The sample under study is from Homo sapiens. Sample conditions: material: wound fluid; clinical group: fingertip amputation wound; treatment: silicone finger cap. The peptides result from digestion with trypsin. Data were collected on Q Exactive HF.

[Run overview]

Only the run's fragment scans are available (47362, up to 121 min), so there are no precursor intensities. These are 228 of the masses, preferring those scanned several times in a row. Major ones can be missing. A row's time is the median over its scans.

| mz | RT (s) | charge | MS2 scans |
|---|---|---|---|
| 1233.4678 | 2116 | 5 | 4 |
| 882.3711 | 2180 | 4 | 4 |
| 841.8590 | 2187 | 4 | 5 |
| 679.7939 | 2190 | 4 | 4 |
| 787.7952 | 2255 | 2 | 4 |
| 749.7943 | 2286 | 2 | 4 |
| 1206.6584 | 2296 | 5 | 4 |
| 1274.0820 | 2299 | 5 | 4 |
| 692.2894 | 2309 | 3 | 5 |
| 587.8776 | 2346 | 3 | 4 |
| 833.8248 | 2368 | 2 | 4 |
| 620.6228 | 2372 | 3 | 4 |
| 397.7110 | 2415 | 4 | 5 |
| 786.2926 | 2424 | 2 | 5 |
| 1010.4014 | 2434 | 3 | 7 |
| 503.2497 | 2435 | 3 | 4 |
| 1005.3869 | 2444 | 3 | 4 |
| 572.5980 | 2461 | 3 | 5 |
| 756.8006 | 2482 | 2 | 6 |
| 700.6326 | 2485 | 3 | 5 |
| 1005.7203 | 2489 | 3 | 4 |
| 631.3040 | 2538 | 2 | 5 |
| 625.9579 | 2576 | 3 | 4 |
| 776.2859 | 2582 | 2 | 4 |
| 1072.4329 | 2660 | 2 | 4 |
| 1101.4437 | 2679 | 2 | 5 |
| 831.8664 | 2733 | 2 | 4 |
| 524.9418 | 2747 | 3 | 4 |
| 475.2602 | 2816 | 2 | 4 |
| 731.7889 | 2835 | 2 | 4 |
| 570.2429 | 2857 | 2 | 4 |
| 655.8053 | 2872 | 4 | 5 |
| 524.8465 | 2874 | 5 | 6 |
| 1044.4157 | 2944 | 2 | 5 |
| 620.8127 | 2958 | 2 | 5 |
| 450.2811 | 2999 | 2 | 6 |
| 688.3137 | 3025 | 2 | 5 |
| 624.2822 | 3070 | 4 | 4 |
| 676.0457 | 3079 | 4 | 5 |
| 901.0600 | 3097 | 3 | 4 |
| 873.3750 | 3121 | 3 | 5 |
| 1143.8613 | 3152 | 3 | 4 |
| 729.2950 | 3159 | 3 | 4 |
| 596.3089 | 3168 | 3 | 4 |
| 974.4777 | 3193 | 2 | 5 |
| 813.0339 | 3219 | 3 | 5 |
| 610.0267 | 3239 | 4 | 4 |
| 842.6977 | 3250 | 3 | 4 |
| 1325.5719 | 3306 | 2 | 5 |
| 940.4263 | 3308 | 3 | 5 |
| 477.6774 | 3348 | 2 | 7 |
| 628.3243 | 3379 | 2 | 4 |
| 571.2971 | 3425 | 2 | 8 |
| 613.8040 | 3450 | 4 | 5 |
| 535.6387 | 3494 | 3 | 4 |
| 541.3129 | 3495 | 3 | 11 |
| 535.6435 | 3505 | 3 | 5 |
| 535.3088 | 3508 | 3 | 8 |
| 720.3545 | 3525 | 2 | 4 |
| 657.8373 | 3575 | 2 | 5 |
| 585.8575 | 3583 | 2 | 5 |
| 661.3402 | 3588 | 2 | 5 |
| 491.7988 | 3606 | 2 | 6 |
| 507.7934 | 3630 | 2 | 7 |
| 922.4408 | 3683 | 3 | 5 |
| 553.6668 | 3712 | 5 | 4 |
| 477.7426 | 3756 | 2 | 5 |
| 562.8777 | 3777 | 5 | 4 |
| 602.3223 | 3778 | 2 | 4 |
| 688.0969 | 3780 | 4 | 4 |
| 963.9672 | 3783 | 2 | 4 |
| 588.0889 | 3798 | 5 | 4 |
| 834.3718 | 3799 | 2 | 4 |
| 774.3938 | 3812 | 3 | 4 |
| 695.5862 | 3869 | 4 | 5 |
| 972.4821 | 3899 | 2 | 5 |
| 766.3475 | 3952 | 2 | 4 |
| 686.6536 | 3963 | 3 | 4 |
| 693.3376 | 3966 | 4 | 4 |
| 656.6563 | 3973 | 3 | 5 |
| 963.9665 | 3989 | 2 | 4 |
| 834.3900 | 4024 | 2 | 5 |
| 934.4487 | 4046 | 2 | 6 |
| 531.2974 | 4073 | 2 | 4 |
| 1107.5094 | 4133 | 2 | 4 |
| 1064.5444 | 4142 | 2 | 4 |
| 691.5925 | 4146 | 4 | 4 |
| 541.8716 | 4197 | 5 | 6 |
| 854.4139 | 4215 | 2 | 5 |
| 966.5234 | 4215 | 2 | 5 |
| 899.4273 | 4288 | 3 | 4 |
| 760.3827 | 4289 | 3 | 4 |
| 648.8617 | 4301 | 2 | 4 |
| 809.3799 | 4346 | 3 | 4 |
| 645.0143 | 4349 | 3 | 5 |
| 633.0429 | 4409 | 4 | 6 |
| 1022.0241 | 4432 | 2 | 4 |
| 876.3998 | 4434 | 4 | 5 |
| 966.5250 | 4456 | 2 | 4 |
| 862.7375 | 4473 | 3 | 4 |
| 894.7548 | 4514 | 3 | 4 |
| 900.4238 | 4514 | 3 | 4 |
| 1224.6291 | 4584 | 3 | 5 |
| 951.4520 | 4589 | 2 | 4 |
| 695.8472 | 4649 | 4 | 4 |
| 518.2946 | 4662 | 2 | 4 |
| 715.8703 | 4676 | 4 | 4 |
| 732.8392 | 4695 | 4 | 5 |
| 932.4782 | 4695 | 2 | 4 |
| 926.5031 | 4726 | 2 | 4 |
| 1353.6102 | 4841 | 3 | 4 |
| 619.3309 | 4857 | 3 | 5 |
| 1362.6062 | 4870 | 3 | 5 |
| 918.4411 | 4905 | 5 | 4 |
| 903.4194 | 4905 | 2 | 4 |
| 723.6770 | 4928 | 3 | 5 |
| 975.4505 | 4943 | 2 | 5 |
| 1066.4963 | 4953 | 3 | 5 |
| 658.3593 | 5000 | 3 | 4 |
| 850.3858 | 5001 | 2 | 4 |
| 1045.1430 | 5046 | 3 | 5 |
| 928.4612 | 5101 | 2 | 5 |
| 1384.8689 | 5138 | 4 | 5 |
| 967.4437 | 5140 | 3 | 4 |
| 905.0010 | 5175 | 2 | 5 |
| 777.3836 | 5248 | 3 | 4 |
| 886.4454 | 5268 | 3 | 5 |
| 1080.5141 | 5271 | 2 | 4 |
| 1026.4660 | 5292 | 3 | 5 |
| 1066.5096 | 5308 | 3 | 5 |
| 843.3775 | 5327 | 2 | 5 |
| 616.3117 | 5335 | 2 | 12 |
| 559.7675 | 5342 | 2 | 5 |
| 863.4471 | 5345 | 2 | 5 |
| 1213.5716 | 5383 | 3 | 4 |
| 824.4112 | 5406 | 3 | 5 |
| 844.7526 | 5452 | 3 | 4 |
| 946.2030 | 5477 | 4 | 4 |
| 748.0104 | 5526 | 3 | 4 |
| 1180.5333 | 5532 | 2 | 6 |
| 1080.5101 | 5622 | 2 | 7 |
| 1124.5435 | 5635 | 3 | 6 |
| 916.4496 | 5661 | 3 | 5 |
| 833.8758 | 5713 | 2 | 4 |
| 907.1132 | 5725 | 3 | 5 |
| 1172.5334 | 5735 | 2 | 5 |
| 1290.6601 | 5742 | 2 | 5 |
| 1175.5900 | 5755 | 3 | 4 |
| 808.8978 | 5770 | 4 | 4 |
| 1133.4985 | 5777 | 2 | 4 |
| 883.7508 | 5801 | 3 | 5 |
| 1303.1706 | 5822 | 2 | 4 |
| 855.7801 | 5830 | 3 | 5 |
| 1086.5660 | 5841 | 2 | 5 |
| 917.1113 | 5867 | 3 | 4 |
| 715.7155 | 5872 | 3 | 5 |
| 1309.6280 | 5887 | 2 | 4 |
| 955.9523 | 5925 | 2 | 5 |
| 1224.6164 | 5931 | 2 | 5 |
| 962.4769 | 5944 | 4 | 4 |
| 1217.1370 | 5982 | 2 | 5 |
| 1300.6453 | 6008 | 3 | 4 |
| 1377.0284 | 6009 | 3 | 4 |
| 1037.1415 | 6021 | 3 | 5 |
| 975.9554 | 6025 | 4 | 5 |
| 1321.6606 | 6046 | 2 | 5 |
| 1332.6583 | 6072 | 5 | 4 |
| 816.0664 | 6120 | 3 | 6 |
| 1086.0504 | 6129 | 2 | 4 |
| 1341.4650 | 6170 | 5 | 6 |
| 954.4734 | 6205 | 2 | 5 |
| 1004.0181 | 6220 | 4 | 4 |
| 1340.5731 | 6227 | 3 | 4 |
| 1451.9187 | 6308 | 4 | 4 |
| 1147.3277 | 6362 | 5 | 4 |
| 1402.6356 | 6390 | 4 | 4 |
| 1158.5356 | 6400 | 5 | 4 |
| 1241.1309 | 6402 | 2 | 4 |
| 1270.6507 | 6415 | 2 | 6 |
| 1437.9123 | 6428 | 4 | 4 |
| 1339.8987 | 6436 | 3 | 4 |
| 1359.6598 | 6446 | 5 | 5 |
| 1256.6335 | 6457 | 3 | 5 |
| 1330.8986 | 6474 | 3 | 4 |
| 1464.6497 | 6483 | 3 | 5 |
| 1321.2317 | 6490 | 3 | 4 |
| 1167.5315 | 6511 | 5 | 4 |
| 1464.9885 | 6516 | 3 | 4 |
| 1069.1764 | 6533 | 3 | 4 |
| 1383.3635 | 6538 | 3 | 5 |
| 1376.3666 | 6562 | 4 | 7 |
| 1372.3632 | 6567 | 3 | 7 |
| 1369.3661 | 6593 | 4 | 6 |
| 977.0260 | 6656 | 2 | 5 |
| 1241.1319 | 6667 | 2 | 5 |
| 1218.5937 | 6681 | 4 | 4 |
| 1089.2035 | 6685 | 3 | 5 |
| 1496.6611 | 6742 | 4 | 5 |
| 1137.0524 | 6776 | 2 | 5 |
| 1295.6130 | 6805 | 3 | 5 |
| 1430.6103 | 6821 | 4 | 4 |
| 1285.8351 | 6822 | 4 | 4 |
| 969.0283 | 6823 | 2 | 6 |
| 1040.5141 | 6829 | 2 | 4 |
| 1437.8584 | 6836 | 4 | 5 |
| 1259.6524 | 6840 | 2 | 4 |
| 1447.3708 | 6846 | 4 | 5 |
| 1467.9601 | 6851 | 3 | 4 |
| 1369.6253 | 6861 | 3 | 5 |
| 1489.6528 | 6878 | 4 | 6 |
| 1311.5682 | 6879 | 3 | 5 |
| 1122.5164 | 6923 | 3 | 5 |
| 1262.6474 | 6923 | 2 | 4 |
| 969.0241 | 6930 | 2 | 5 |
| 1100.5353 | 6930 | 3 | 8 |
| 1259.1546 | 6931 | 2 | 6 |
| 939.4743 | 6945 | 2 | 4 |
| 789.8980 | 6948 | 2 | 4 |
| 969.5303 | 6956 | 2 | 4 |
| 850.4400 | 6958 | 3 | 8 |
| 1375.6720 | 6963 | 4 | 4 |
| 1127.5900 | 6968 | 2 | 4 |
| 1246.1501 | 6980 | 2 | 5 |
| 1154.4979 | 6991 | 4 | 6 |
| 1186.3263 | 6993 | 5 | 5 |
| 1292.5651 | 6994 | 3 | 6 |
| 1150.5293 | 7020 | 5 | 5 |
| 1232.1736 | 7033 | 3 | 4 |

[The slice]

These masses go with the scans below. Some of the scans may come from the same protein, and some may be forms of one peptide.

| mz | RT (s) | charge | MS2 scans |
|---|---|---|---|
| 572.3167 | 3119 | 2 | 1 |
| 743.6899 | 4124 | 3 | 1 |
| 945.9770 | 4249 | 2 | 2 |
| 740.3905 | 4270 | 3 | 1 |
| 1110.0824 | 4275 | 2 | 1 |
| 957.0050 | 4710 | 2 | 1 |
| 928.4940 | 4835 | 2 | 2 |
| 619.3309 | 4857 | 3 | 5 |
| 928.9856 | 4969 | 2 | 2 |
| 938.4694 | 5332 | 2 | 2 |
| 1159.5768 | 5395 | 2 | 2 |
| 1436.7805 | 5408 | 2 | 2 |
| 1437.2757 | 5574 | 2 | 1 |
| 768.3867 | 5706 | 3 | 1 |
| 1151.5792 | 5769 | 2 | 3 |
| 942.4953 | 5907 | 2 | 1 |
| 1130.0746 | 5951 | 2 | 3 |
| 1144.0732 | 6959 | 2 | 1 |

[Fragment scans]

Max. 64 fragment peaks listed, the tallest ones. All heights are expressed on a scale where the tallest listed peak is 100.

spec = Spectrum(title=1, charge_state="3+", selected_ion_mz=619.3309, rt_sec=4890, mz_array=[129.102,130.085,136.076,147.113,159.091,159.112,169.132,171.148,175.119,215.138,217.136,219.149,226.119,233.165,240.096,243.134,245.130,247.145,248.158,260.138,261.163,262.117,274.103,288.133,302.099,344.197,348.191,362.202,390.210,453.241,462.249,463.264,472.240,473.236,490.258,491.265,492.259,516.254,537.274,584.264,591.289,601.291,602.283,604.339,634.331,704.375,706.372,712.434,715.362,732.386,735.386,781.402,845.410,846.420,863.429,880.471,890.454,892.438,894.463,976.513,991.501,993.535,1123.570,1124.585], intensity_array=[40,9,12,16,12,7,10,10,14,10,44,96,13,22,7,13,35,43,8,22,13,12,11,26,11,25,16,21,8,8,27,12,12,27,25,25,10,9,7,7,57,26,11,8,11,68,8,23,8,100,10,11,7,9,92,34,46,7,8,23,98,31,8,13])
Candidate sequences: {"FNKPFVFLMIEQNTK": "very high"}
From: Alpha-1-antitrypsin (SERPINA1, P01009)
Peak annotations:
y1-H2O: 129.102
y1-NH3: 130.085
y1: 147.113
y2: 248.158
b2: 262.117
y3-H2O: 344.197
y3: 362.202
b3: 390.210
y4-H2O: 472.240
y4-NH3: 473.236
y4: 490.258
internal PFVF: 491.265
y5-H2O: 601.291
y5-NH3: 602.283
b5: 634.331
y6-NH3: 715.362
y6: 732.386
internal PFVFLM: 735.386
y7-H2O: 845.410
b14-H2O++: 846.420
y7: 863.429
b7: 880.471
y8: 976.513
b8: 993.535
y9: 1123.570
b9: 1124.585

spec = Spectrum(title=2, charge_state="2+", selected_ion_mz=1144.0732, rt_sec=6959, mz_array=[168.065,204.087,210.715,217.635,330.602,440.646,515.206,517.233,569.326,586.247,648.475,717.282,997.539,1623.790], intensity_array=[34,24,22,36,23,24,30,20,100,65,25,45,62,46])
Candidate sequences: {"GT[Formyl]EAAGAMFLEAIPMSIPPEVK": "very low", "[Formyl]-GTEAAGAMFLEAIPMSIPPEVK": "very low"}
From: Alpha-1-antitrypsin (SERPINA1, P01009), if the peptide is right
Peak annotations (best match):
b6: 515.206
y5: 569.326
b7: 586.247
b8: 717.282
y9: 997.539

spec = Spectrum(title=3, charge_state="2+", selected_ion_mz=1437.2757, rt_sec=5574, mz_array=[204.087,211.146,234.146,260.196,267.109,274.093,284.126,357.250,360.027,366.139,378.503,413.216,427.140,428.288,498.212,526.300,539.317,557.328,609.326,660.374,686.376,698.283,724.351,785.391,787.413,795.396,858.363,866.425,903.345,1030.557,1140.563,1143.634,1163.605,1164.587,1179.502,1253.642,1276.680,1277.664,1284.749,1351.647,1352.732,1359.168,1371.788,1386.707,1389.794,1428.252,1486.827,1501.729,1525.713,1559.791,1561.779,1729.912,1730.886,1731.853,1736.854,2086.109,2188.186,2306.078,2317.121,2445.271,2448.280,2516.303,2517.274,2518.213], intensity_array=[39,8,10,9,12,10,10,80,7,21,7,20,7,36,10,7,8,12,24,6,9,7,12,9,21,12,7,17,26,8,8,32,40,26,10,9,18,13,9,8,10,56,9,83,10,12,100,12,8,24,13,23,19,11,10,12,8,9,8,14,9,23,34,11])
Candidate sequences: {"SVLGQLGITK[Carbamyl]VFSNGADLSGVTEEAPLK": "very low"}
From: Alpha-1-antitrypsin (SERPINA1, P01009), if the peptide is right
Peak annotations:
y2: 260.196
y3: 357.250
y4: 428.288
y5-H2O: 539.317
y5: 557.328
y6: 686.376
y16-H2O++: 785.391
y7: 787.413
y10: 1030.557
y11: 1143.634
y14: 1386.707
p-H2O++: 1428.252
b17: 1730.886
b22: 2188.186
b25: 2517.274

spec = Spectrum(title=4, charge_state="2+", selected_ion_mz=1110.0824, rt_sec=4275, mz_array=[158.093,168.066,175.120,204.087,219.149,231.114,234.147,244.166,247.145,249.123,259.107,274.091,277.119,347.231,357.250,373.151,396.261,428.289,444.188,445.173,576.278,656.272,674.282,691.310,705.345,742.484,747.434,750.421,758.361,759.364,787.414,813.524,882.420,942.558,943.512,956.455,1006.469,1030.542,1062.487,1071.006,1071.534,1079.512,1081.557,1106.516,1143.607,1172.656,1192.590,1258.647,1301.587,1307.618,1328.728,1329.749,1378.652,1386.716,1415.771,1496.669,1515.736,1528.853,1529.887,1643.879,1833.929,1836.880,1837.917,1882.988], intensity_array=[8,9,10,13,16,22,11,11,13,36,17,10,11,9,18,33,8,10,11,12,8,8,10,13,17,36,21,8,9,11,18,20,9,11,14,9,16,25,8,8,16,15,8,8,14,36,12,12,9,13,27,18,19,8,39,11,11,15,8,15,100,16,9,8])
Candidate sequences: {"VFSNGADLSGVTEEAPLK[Carbamidomethyl]LSK": "moderate"}
From: Alpha-1-antitrypsin (SERPINA1, P01009), if the peptide is right
Peak annotations:
a2: 219.149
y2: 234.147
b2: 247.145
internal SNG: 259.107
y3: 347.231
internal PLK[Carbamidomethyl]: 396.261
b6: 576.278
b7-NH3: 674.282
b7: 691.310
y6: 742.484
y7: 813.524
y8: 942.558
y18++: 943.512
y10: 1172.656
y12: 1328.728
y13: 1415.771
y14: 1528.853
y15: 1643.879

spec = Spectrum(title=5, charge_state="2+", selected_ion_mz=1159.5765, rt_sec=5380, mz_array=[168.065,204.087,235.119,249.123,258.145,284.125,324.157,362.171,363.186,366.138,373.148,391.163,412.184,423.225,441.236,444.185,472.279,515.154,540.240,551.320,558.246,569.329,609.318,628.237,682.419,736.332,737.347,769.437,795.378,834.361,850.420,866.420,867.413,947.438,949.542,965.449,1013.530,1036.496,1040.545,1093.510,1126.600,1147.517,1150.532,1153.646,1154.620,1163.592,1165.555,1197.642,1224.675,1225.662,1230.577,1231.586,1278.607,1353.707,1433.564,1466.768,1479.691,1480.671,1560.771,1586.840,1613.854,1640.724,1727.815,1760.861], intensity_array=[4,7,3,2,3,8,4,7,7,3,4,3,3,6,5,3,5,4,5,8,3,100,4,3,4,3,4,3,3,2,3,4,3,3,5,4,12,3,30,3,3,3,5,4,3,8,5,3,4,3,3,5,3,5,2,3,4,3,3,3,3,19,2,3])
Candidate sequences: none found

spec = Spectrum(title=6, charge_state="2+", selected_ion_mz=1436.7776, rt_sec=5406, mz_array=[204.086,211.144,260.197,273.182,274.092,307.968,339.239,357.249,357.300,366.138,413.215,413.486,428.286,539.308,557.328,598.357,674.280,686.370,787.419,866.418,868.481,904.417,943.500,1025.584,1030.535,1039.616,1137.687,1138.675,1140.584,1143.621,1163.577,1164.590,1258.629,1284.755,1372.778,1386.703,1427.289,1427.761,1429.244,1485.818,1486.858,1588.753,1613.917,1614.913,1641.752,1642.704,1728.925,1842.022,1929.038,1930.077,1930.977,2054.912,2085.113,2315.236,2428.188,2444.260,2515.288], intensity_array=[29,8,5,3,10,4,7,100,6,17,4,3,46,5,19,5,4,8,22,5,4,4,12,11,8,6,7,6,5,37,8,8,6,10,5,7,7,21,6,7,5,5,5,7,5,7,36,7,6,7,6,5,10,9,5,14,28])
Candidate sequences: {"SVLGQLGITK[Acetyl]VFSNGADLSGVTEEAPLK": "high"}
From: Alpha-1-antitrypsin (SERPINA1, P01009)
Peak annotations:
internal PL: 211.144
y2: 260.197
y3-H2O: 339.239
y3: 357.249
y4: 428.286
y5: 557.328
b6: 598.357
y6: 686.370
y7: 787.419
y8-H2O: 868.481
y9: 943.500
y10: 1030.535
b10: 1039.616
b11: 1138.675
y11: 1143.621
b13: 1372.778
y14: 1386.703
p-H2O++: 1427.761
b24-NH3: 2428.188

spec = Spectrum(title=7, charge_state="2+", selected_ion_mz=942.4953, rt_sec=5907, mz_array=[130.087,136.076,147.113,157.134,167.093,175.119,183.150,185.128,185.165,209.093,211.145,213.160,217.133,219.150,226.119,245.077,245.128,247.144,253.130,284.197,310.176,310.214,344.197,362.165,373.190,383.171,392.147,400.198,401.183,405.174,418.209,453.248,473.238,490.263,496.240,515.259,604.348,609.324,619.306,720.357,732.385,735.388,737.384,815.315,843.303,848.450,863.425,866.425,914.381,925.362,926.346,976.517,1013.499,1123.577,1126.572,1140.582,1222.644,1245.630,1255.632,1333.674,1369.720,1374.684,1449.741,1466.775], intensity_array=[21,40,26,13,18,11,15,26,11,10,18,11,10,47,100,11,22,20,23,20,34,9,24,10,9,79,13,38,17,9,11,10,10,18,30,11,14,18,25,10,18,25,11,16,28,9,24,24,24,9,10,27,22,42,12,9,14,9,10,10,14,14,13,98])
Against scan 1, the neutral mass is about 28.01 Da heavier. Recurring here: that scan's y1, y4, y6, y7, y8 and y9. Shifted by that mass: scan 1's b3 to 418.209.
Candidate sequences: {"FNK[Formyl]PFVFLMIEQNTK": "moderate", "[Formyl]-FNKPFVFLMIEQNTK": "very low"}
From: Alpha-1-antitrypsin (SERPINA1, P01009)
Peak annotations (best match):
y1-NH3: 130.087
y1: 147.113
y3-H2O: 344.197
b3-H2O: 400.198
b3-NH3: 401.183
b3: 418.209
y4-NH3: 473.238
y4: 490.263
b4: 515.259
internal PFVFL: 604.348
y5: 619.306
y6: 732.385
internal PFVFLM: 735.388
y7: 863.425
y8: 976.517
y9: 1123.577
y10: 1222.644
y11: 1369.720
y12-NH3: 1449.741
y12: 1466.775

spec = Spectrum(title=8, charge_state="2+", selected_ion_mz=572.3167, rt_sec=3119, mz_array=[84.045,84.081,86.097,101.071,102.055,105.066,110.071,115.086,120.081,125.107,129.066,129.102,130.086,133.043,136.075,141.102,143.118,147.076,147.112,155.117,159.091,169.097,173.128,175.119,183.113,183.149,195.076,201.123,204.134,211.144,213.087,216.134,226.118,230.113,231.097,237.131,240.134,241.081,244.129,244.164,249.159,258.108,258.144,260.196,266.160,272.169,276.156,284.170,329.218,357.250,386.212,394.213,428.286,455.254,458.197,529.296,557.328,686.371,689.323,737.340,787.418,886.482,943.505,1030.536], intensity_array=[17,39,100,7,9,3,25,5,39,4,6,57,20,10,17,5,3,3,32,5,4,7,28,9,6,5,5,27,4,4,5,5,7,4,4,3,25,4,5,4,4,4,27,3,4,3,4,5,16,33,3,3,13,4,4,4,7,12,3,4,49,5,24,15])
Against scan 6, the neutral mass is about 1728.92 Da lighter. Recurring here: scan 6's y2, y3, y4, y5, y6, y7, y9 and y10.
Candidate sequences: {"LSGVTEEAPLK": "very high"}
From: Alpha-1-antitrypsin (SERPINA1, P01009)
Peak annotations:
imm E-H2O: 84.045
imm K-NH3: 84.081
imm L/I: 86.097
imm E: 102.055
y1-H2O: 129.102
y1-NH3: 130.086
internal AP-CO: 141.102
y1: 147.112
internal AP: 169.097
a2: 173.128
b2-H2O: 183.113
internal PL-CO: 183.149
b2: 201.123
internal PL: 211.144
internal TE-H2O: 213.087
internal SGV-H2O: 226.118
internal TE: 231.097
b3-H2O: 240.134
internal SGV: 244.129
b3: 258.144
y2: 260.196
y3: 357.250
y7++: 394.213
y4: 428.286
y5: 557.328
y6: 686.371
y7: 787.418
y8: 886.482
y9: 943.505
y10: 1030.536

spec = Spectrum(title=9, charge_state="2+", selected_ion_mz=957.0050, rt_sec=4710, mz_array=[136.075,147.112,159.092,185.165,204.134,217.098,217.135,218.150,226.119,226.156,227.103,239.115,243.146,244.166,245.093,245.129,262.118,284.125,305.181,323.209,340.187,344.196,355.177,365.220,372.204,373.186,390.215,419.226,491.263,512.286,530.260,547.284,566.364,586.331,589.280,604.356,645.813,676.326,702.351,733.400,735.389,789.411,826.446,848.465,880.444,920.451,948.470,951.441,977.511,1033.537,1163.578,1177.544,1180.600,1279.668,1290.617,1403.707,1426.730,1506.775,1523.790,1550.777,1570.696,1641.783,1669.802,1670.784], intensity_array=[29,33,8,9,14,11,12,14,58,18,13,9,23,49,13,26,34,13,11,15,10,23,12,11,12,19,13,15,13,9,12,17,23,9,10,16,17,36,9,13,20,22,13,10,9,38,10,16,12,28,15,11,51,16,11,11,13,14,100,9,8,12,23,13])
Candidate sequences: no peptide assigned

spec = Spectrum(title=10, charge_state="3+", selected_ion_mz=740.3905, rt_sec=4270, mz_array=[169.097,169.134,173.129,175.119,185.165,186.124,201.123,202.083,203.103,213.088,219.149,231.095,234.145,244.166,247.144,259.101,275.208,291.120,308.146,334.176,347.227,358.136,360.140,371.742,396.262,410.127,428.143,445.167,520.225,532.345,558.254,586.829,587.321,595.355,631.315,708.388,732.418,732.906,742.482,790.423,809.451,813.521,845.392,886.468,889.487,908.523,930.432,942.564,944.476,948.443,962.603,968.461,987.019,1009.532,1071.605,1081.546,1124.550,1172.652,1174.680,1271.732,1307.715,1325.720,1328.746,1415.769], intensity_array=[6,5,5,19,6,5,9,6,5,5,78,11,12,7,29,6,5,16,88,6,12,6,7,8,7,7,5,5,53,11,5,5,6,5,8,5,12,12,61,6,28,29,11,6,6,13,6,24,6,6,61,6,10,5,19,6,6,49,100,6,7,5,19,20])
Candidate sequences: {"VFSNGADLSGVTEEAPLK[Carbamidomethyl]LSK": "high"}
From: Alpha-1-antitrypsin (SERPINA1, P01009)
Peak annotations:
internal AP: 169.097
internal LS-CO: 173.129
internal LS: 201.123
internal SN: 202.083
a2: 219.149
y2: 234.145
b2: 247.144
internal SNG: 259.101
b3: 334.176
y3: 347.227
internal NGAD: 358.136
internal TEE: 360.140
y6++: 371.742
internal PLK[Carbamidomethyl]: 396.262
y4: 532.345
y10++: 586.829
y13++: 708.388
y6: 742.482
y7: 813.521
y17++: 886.468
b10-H2O: 930.432
y8: 942.564
b10: 948.443
y19++: 987.019
y9: 1071.605
y10: 1172.652
y11: 1271.732
y12: 1328.746
y13: 1415.769

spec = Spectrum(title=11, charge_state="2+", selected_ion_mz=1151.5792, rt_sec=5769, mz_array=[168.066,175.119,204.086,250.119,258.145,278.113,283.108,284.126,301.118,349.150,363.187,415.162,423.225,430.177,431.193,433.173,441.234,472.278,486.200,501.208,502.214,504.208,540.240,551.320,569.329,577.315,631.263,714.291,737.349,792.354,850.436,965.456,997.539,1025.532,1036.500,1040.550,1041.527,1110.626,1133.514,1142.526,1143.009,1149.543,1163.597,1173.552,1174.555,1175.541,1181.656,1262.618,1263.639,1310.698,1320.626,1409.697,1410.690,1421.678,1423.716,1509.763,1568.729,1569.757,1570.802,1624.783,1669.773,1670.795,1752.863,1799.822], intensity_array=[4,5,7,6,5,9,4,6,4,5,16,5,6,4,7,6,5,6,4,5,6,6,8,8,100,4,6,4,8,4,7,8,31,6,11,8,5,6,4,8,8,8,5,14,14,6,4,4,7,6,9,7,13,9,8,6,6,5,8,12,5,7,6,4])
Candidate sequences: unidentified

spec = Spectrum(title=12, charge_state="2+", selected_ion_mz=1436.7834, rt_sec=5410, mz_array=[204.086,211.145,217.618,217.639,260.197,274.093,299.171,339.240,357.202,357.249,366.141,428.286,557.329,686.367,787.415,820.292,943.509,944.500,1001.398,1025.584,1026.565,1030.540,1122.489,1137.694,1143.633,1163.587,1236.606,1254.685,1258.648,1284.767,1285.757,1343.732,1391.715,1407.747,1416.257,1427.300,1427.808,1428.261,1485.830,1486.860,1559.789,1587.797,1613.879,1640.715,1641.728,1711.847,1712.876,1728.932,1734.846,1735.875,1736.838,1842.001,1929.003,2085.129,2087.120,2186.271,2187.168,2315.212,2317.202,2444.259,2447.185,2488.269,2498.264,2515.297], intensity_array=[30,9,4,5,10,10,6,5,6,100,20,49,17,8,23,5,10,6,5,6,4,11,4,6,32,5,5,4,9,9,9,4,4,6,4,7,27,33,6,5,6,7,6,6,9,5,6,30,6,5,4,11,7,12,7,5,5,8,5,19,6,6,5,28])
The same precursor as scan 6 and at about the same time. A modification may sit on another residue here, which would move the fragments between the two sites. Shared peaks include scan 6's y3, y4, y5, y6, y7, y9, y10 and y11.
Candidate sequences: {"SVLGQLGITK[Trimethyl]VFSNGADLSGVTEEAPLK": "moderate"}
From: Alpha-1-antitrypsin (SERPINA1, P01009), if the peptide is right
Peak annotations:
internal PL: 211.145
y2: 260.197
internal LGQ: 299.171
y3-H2O: 339.240
y3: 357.249
y4: 428.286
y5: 557.329
y6: 686.367
y7: 787.415
y9: 943.509
y10: 1030.540
y11: 1143.633
y12: 1258.648
y26++: 1343.732
p-NH3++: 1428.261
b14: 1486.860
y16: 1587.797
y17: 1734.846
y20-H2O: 2087.120

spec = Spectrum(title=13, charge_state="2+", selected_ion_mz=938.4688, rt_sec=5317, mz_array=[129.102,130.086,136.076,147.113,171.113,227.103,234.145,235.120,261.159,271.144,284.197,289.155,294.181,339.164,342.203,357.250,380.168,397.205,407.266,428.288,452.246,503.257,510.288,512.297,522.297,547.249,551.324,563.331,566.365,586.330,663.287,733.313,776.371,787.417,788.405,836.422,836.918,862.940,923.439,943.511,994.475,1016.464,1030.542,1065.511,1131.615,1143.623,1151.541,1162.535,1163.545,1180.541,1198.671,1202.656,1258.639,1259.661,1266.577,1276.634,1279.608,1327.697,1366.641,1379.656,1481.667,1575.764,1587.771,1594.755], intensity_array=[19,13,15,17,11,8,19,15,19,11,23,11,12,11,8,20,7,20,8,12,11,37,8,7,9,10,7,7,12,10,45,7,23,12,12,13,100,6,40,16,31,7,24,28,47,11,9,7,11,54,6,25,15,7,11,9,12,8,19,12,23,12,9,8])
Compared with scan 6, the neutral mass is about 996.62 Da lighter. The peaks in common include that scan's y3, y4, y7, y9, y10 and y11.
Candidate sequences: {"[Acetyl]-VFSNGADLSGVTEEAPLK": "high"}
From: Alpha-1-antitrypsin (SERPINA1, P01009)
Peak annotations:
y1-H2O: 129.102
y1-NH3: 130.086
y1: 147.113
a2: 261.159
b2-H2O: 271.144
b2: 289.155
y3: 357.250
y4: 428.288
b5: 547.249
b7: 733.313
y7: 787.417
y9: 943.511
y10: 1030.542
y11: 1143.623
y12: 1258.639
y16: 1587.771

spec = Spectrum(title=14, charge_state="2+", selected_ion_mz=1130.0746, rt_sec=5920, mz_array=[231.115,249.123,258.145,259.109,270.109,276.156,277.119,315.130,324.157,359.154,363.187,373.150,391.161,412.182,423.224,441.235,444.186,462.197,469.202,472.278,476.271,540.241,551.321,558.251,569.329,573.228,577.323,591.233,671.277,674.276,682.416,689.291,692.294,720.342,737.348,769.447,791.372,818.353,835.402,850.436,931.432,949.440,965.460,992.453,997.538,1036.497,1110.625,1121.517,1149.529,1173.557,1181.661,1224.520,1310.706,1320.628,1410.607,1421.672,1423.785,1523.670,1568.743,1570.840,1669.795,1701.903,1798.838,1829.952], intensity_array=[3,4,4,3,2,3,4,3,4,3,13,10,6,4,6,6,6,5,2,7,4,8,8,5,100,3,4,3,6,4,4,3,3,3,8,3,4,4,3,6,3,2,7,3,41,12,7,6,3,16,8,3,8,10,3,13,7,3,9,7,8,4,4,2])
Candidate sequences: {"GTEAAGAMFLEAIPMSIPPEVK": "high"}
From: Alpha-1-antitrypsin (SERPINA1, P01009)
Peak annotations:
b3-H2O: 270.109
internal PPE: 324.157
b4: 359.154
b5-H2O: 412.182
internal PPEV: 423.224
b6-H2O: 469.202
y4: 472.278
b7-H2O: 540.241
y5-H2O: 551.321
b7: 558.251
y5: 569.329
b8-H2O: 671.277
y6: 682.416
b8: 689.291
y7: 769.447
b9-H2O: 818.353
b10-H2O: 931.432
b10: 949.440
y9: 997.538
y10: 1110.625
b12: 1149.529
y11: 1181.661
y12: 1310.706
y13: 1423.785
y14: 1570.840
y15: 1701.903
y17: 1829.952
Probably mixed in: EFNAETFTFHADIC[Carbamidomethyl]TLSEK (2+), giving y2 276.156, b2 277.119, y3 363.187, b3 391.161, b4 462.197, y4 476.271, y5 577.323, y6 737.348, y7 850.436, y8 965.460, y9 1036.497, y10 1173.557, y11 1320.628, y12 1421.672, y13 1568.743, y14 1669.795, y15 1798.838

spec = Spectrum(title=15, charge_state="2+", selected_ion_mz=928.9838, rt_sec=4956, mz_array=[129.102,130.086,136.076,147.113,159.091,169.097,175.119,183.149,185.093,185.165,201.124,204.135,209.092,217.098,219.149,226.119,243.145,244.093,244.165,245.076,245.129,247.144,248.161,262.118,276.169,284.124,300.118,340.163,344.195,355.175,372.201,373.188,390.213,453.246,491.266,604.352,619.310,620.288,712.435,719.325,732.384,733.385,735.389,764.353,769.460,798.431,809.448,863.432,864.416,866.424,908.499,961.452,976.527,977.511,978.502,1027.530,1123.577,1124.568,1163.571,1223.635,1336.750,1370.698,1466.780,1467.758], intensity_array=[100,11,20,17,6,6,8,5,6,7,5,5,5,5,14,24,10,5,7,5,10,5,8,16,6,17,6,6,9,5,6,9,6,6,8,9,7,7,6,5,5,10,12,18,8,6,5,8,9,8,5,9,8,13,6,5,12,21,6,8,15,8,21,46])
Against scan 1, this peptide measures about 0.98 Da heavier. Shared peaks include that scan's b2, b3, y1 and y2. Shifted by that mass: that scan's y7 to 864.416, y8 to 977.511, y9 to 1124.568.
Candidate sequences: {"FNKPFVFLMIEQ[Deamidated]NTK": "low", "FNKPFVFLMIEQN[Deamidated]TK": "very low"}
From: Alpha-1-antitrypsin (SERPINA1, P01009)
Peak annotations (best match):
y1-H2O: 129.102
y1-NH3: 130.086
y1: 147.113
y2: 248.161
b2: 262.118
y3-H2O: 344.195
b3-H2O: 372.201
b3-NH3: 373.188
b3: 390.213
internal PFVF: 491.266
internal PFVFL: 604.352
y5: 620.288
internal PFVFLM: 735.389
y13++: 798.431
y7: 864.416
b8-NH3: 976.527
y8: 977.511
y9: 1124.568
y10: 1223.635
y11: 1370.698
y12: 1467.758

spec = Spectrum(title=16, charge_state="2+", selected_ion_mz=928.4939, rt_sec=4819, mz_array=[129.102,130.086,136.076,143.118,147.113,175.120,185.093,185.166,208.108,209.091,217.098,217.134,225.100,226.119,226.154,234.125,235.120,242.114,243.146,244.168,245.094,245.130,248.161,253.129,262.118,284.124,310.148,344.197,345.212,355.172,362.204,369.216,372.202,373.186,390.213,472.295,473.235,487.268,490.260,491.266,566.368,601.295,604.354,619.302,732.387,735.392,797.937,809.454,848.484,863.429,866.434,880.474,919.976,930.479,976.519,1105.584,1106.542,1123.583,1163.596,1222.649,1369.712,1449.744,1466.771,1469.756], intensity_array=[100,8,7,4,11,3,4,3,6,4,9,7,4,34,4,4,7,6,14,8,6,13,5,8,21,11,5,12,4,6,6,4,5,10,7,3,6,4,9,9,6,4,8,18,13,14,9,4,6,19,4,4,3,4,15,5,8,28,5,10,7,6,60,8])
The same neutral mass as scan 1, in a different charge state. Recurring here: that scan's y1, y2, y3, y4, y6, y7, y8 and y9.
Candidate sequences: {"FNKPFVFLMIEQNTK": "very high"}
From: Alpha-1-antitrypsin (SERPINA1, P01009)
Peak annotations:
y1-H2O: 129.102
y1-NH3: 130.086
y1: 147.113
internal PF-CO: 217.134
internal KP: 226.154
a2: 234.125
internal NK: 243.146
b2-NH3: 245.094
internal PF: 245.130
y2: 248.161
b2: 262.118
y3-H2O: 344.197
y3: 362.204
b3-H2O: 372.202
b3-NH3: 373.186
b3: 390.213
internal KPFV: 472.295
y4-NH3: 473.235
b4: 487.268
y4: 490.260
internal PFVF: 491.266
y5-H2O: 601.295
y5: 619.302
y6: 732.387
internal PFVFLM: 735.392
y13++: 797.937
y7: 863.429
b7: 880.474
p-NH3++: 919.976
y8: 976.519
y9: 1123.583
y10: 1222.649
y11: 1369.712
y12-NH3: 1449.744
y12: 1466.771

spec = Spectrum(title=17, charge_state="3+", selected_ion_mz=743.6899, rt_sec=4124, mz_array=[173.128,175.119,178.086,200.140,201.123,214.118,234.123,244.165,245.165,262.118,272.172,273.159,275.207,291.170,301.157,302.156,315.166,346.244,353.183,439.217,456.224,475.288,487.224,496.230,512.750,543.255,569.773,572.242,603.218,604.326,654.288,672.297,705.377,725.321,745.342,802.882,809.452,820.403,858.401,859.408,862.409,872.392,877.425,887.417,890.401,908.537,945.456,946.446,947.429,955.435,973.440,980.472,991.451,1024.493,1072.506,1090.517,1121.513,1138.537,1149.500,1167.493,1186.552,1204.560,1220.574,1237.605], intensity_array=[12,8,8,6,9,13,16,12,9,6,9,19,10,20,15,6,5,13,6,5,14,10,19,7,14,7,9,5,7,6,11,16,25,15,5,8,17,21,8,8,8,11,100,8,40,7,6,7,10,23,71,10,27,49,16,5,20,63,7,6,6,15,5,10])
Candidate sequences: no reliable match

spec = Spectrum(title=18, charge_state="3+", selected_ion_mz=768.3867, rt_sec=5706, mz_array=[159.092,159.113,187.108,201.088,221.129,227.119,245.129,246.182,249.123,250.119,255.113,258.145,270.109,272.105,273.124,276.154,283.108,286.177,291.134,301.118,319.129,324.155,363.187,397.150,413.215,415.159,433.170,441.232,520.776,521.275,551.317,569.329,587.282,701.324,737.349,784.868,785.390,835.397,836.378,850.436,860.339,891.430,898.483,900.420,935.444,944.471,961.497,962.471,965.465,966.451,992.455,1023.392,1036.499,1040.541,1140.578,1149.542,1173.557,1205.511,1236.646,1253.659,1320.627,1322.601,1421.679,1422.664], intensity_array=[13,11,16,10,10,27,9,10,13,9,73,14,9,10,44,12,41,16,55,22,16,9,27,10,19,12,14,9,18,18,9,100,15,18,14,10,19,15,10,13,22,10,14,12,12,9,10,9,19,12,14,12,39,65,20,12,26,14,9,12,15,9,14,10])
Candidate sequences: {"GTEAAGAMFLEAIPM[Oxidation]S[Formyl]IPPEVK": "low"}
From: Alpha-1-antitrypsin (SERPINA1, P01009), if the peptide is right
Peak annotations:
y2: 246.182
b3-H2O: 270.109
y9++: 521.275
y5-H2O: 551.317
y5: 569.329
y8: 944.471
b12: 1149.542

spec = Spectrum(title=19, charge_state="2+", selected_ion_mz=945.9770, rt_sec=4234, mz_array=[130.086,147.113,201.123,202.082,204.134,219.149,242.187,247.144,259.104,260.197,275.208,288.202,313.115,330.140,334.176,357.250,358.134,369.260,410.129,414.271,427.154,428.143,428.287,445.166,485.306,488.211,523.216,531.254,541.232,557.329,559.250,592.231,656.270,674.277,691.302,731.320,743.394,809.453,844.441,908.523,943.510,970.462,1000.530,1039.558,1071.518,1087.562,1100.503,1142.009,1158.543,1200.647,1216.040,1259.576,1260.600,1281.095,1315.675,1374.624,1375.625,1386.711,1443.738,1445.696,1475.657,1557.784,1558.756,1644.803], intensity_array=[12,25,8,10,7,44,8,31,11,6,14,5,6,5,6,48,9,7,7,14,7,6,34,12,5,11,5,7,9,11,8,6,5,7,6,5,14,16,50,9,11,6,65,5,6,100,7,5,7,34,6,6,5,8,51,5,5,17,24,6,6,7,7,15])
Against scan 13, the neutral mass is about 15.02 Da heavier. The peaks in common include scan 13's y1, y3 and y4.
Candidate sequences: {"VFSNGADLSGVTE[Carbamidomethyl]EAPLK": "high"}
From: Alpha-1-antitrypsin (SERPINA1, P01009)
Peak annotations:
y1-NH3: 130.086
y1: 147.113
internal LS: 201.123
internal SN: 202.082
a2: 219.149
y2-H2O: 242.187
b2: 247.144
internal SNG: 259.104
y2: 260.197
internal SNGA: 330.140
b3: 334.176
y3: 357.250
internal NGAD: 358.134
y4: 428.287
b5-NH3: 488.211
y5: 557.329
b6-NH3: 559.250
b7-NH3: 674.277
b7: 691.302
y6: 743.394
y7: 844.441
y8: 943.510
y9: 1000.530
y10: 1087.562
y11: 1200.647
y12: 1315.675
y13: 1386.711
y14: 1443.738
y15: 1557.784
y16: 1644.803

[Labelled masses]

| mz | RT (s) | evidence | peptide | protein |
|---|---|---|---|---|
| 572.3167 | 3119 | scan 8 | LSGVTEEAPLK | SERPINA1 |
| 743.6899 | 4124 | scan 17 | unassigned | - |
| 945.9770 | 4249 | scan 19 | VFSNGADLSGVTE[Carbamidomethyl]EAPLK | SERPINA1 |
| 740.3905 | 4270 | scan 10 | VFSNGADLSGVTEEAPLK[Carbamidomethyl]LSK | SERPINA1 |
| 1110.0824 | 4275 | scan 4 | VFSNGADLSGVTEEAPLK[Carbamidomethyl]LSK (uncertain) | SERPINA1, if the peptide is right |
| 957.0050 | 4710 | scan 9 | unassigned | - |
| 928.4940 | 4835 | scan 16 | FNKPFVFLMIEQNTK | SERPINA1 |
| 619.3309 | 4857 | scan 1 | FNKPFVFLMIEQNTK | SERPINA1 |
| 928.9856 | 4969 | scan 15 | FNKPFVFLMIEQ[Deamidated]NTK (site uncertain) | SERPINA1 |
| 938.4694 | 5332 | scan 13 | [Acetyl]-VFSNGADLSGVTEEAPLK | SERPINA1 |
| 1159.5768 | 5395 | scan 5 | unassigned | - |
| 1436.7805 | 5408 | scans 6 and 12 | SVLGQLGITK[Acetyl]VFSNGADLSGVTEEAPLK | SERPINA1 |
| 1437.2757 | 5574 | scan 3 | SVLGQLGITK[Carbamyl]VFSNGADLSGVTEEAPLK (only a guess) | SERPINA1, if the peptide is right |
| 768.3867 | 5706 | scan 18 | GTEAAGAMFLEAIPM[Oxidation]S[Formyl]IPPEVK (only a guess) | SERPINA1, if the peptide is right |
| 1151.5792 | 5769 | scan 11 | unassigned | - |
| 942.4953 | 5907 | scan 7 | FNK[Formyl]PFVFLMIEQNTK (site uncertain) | SERPINA1 |
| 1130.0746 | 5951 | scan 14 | GTEAAGAMFLEAIPMSIPPEVK | SERPINA1 |
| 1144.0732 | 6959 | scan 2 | GT[Formyl]EAAGAMFLEAIPMSIPPEVK (only a guess) | SERPINA1, if the peptide is right |

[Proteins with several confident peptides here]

- Scans 1, 6, 7, 8, 10, 13, 14, 15, 16 and 19: 6 peptides of Alpha-1-antitrypsin (SERPINA1, P01009). These scans cover residues 325-355 and 368-404 of its 418 residues. Scans 2, 3, 4, 12 and 18 may belong here too.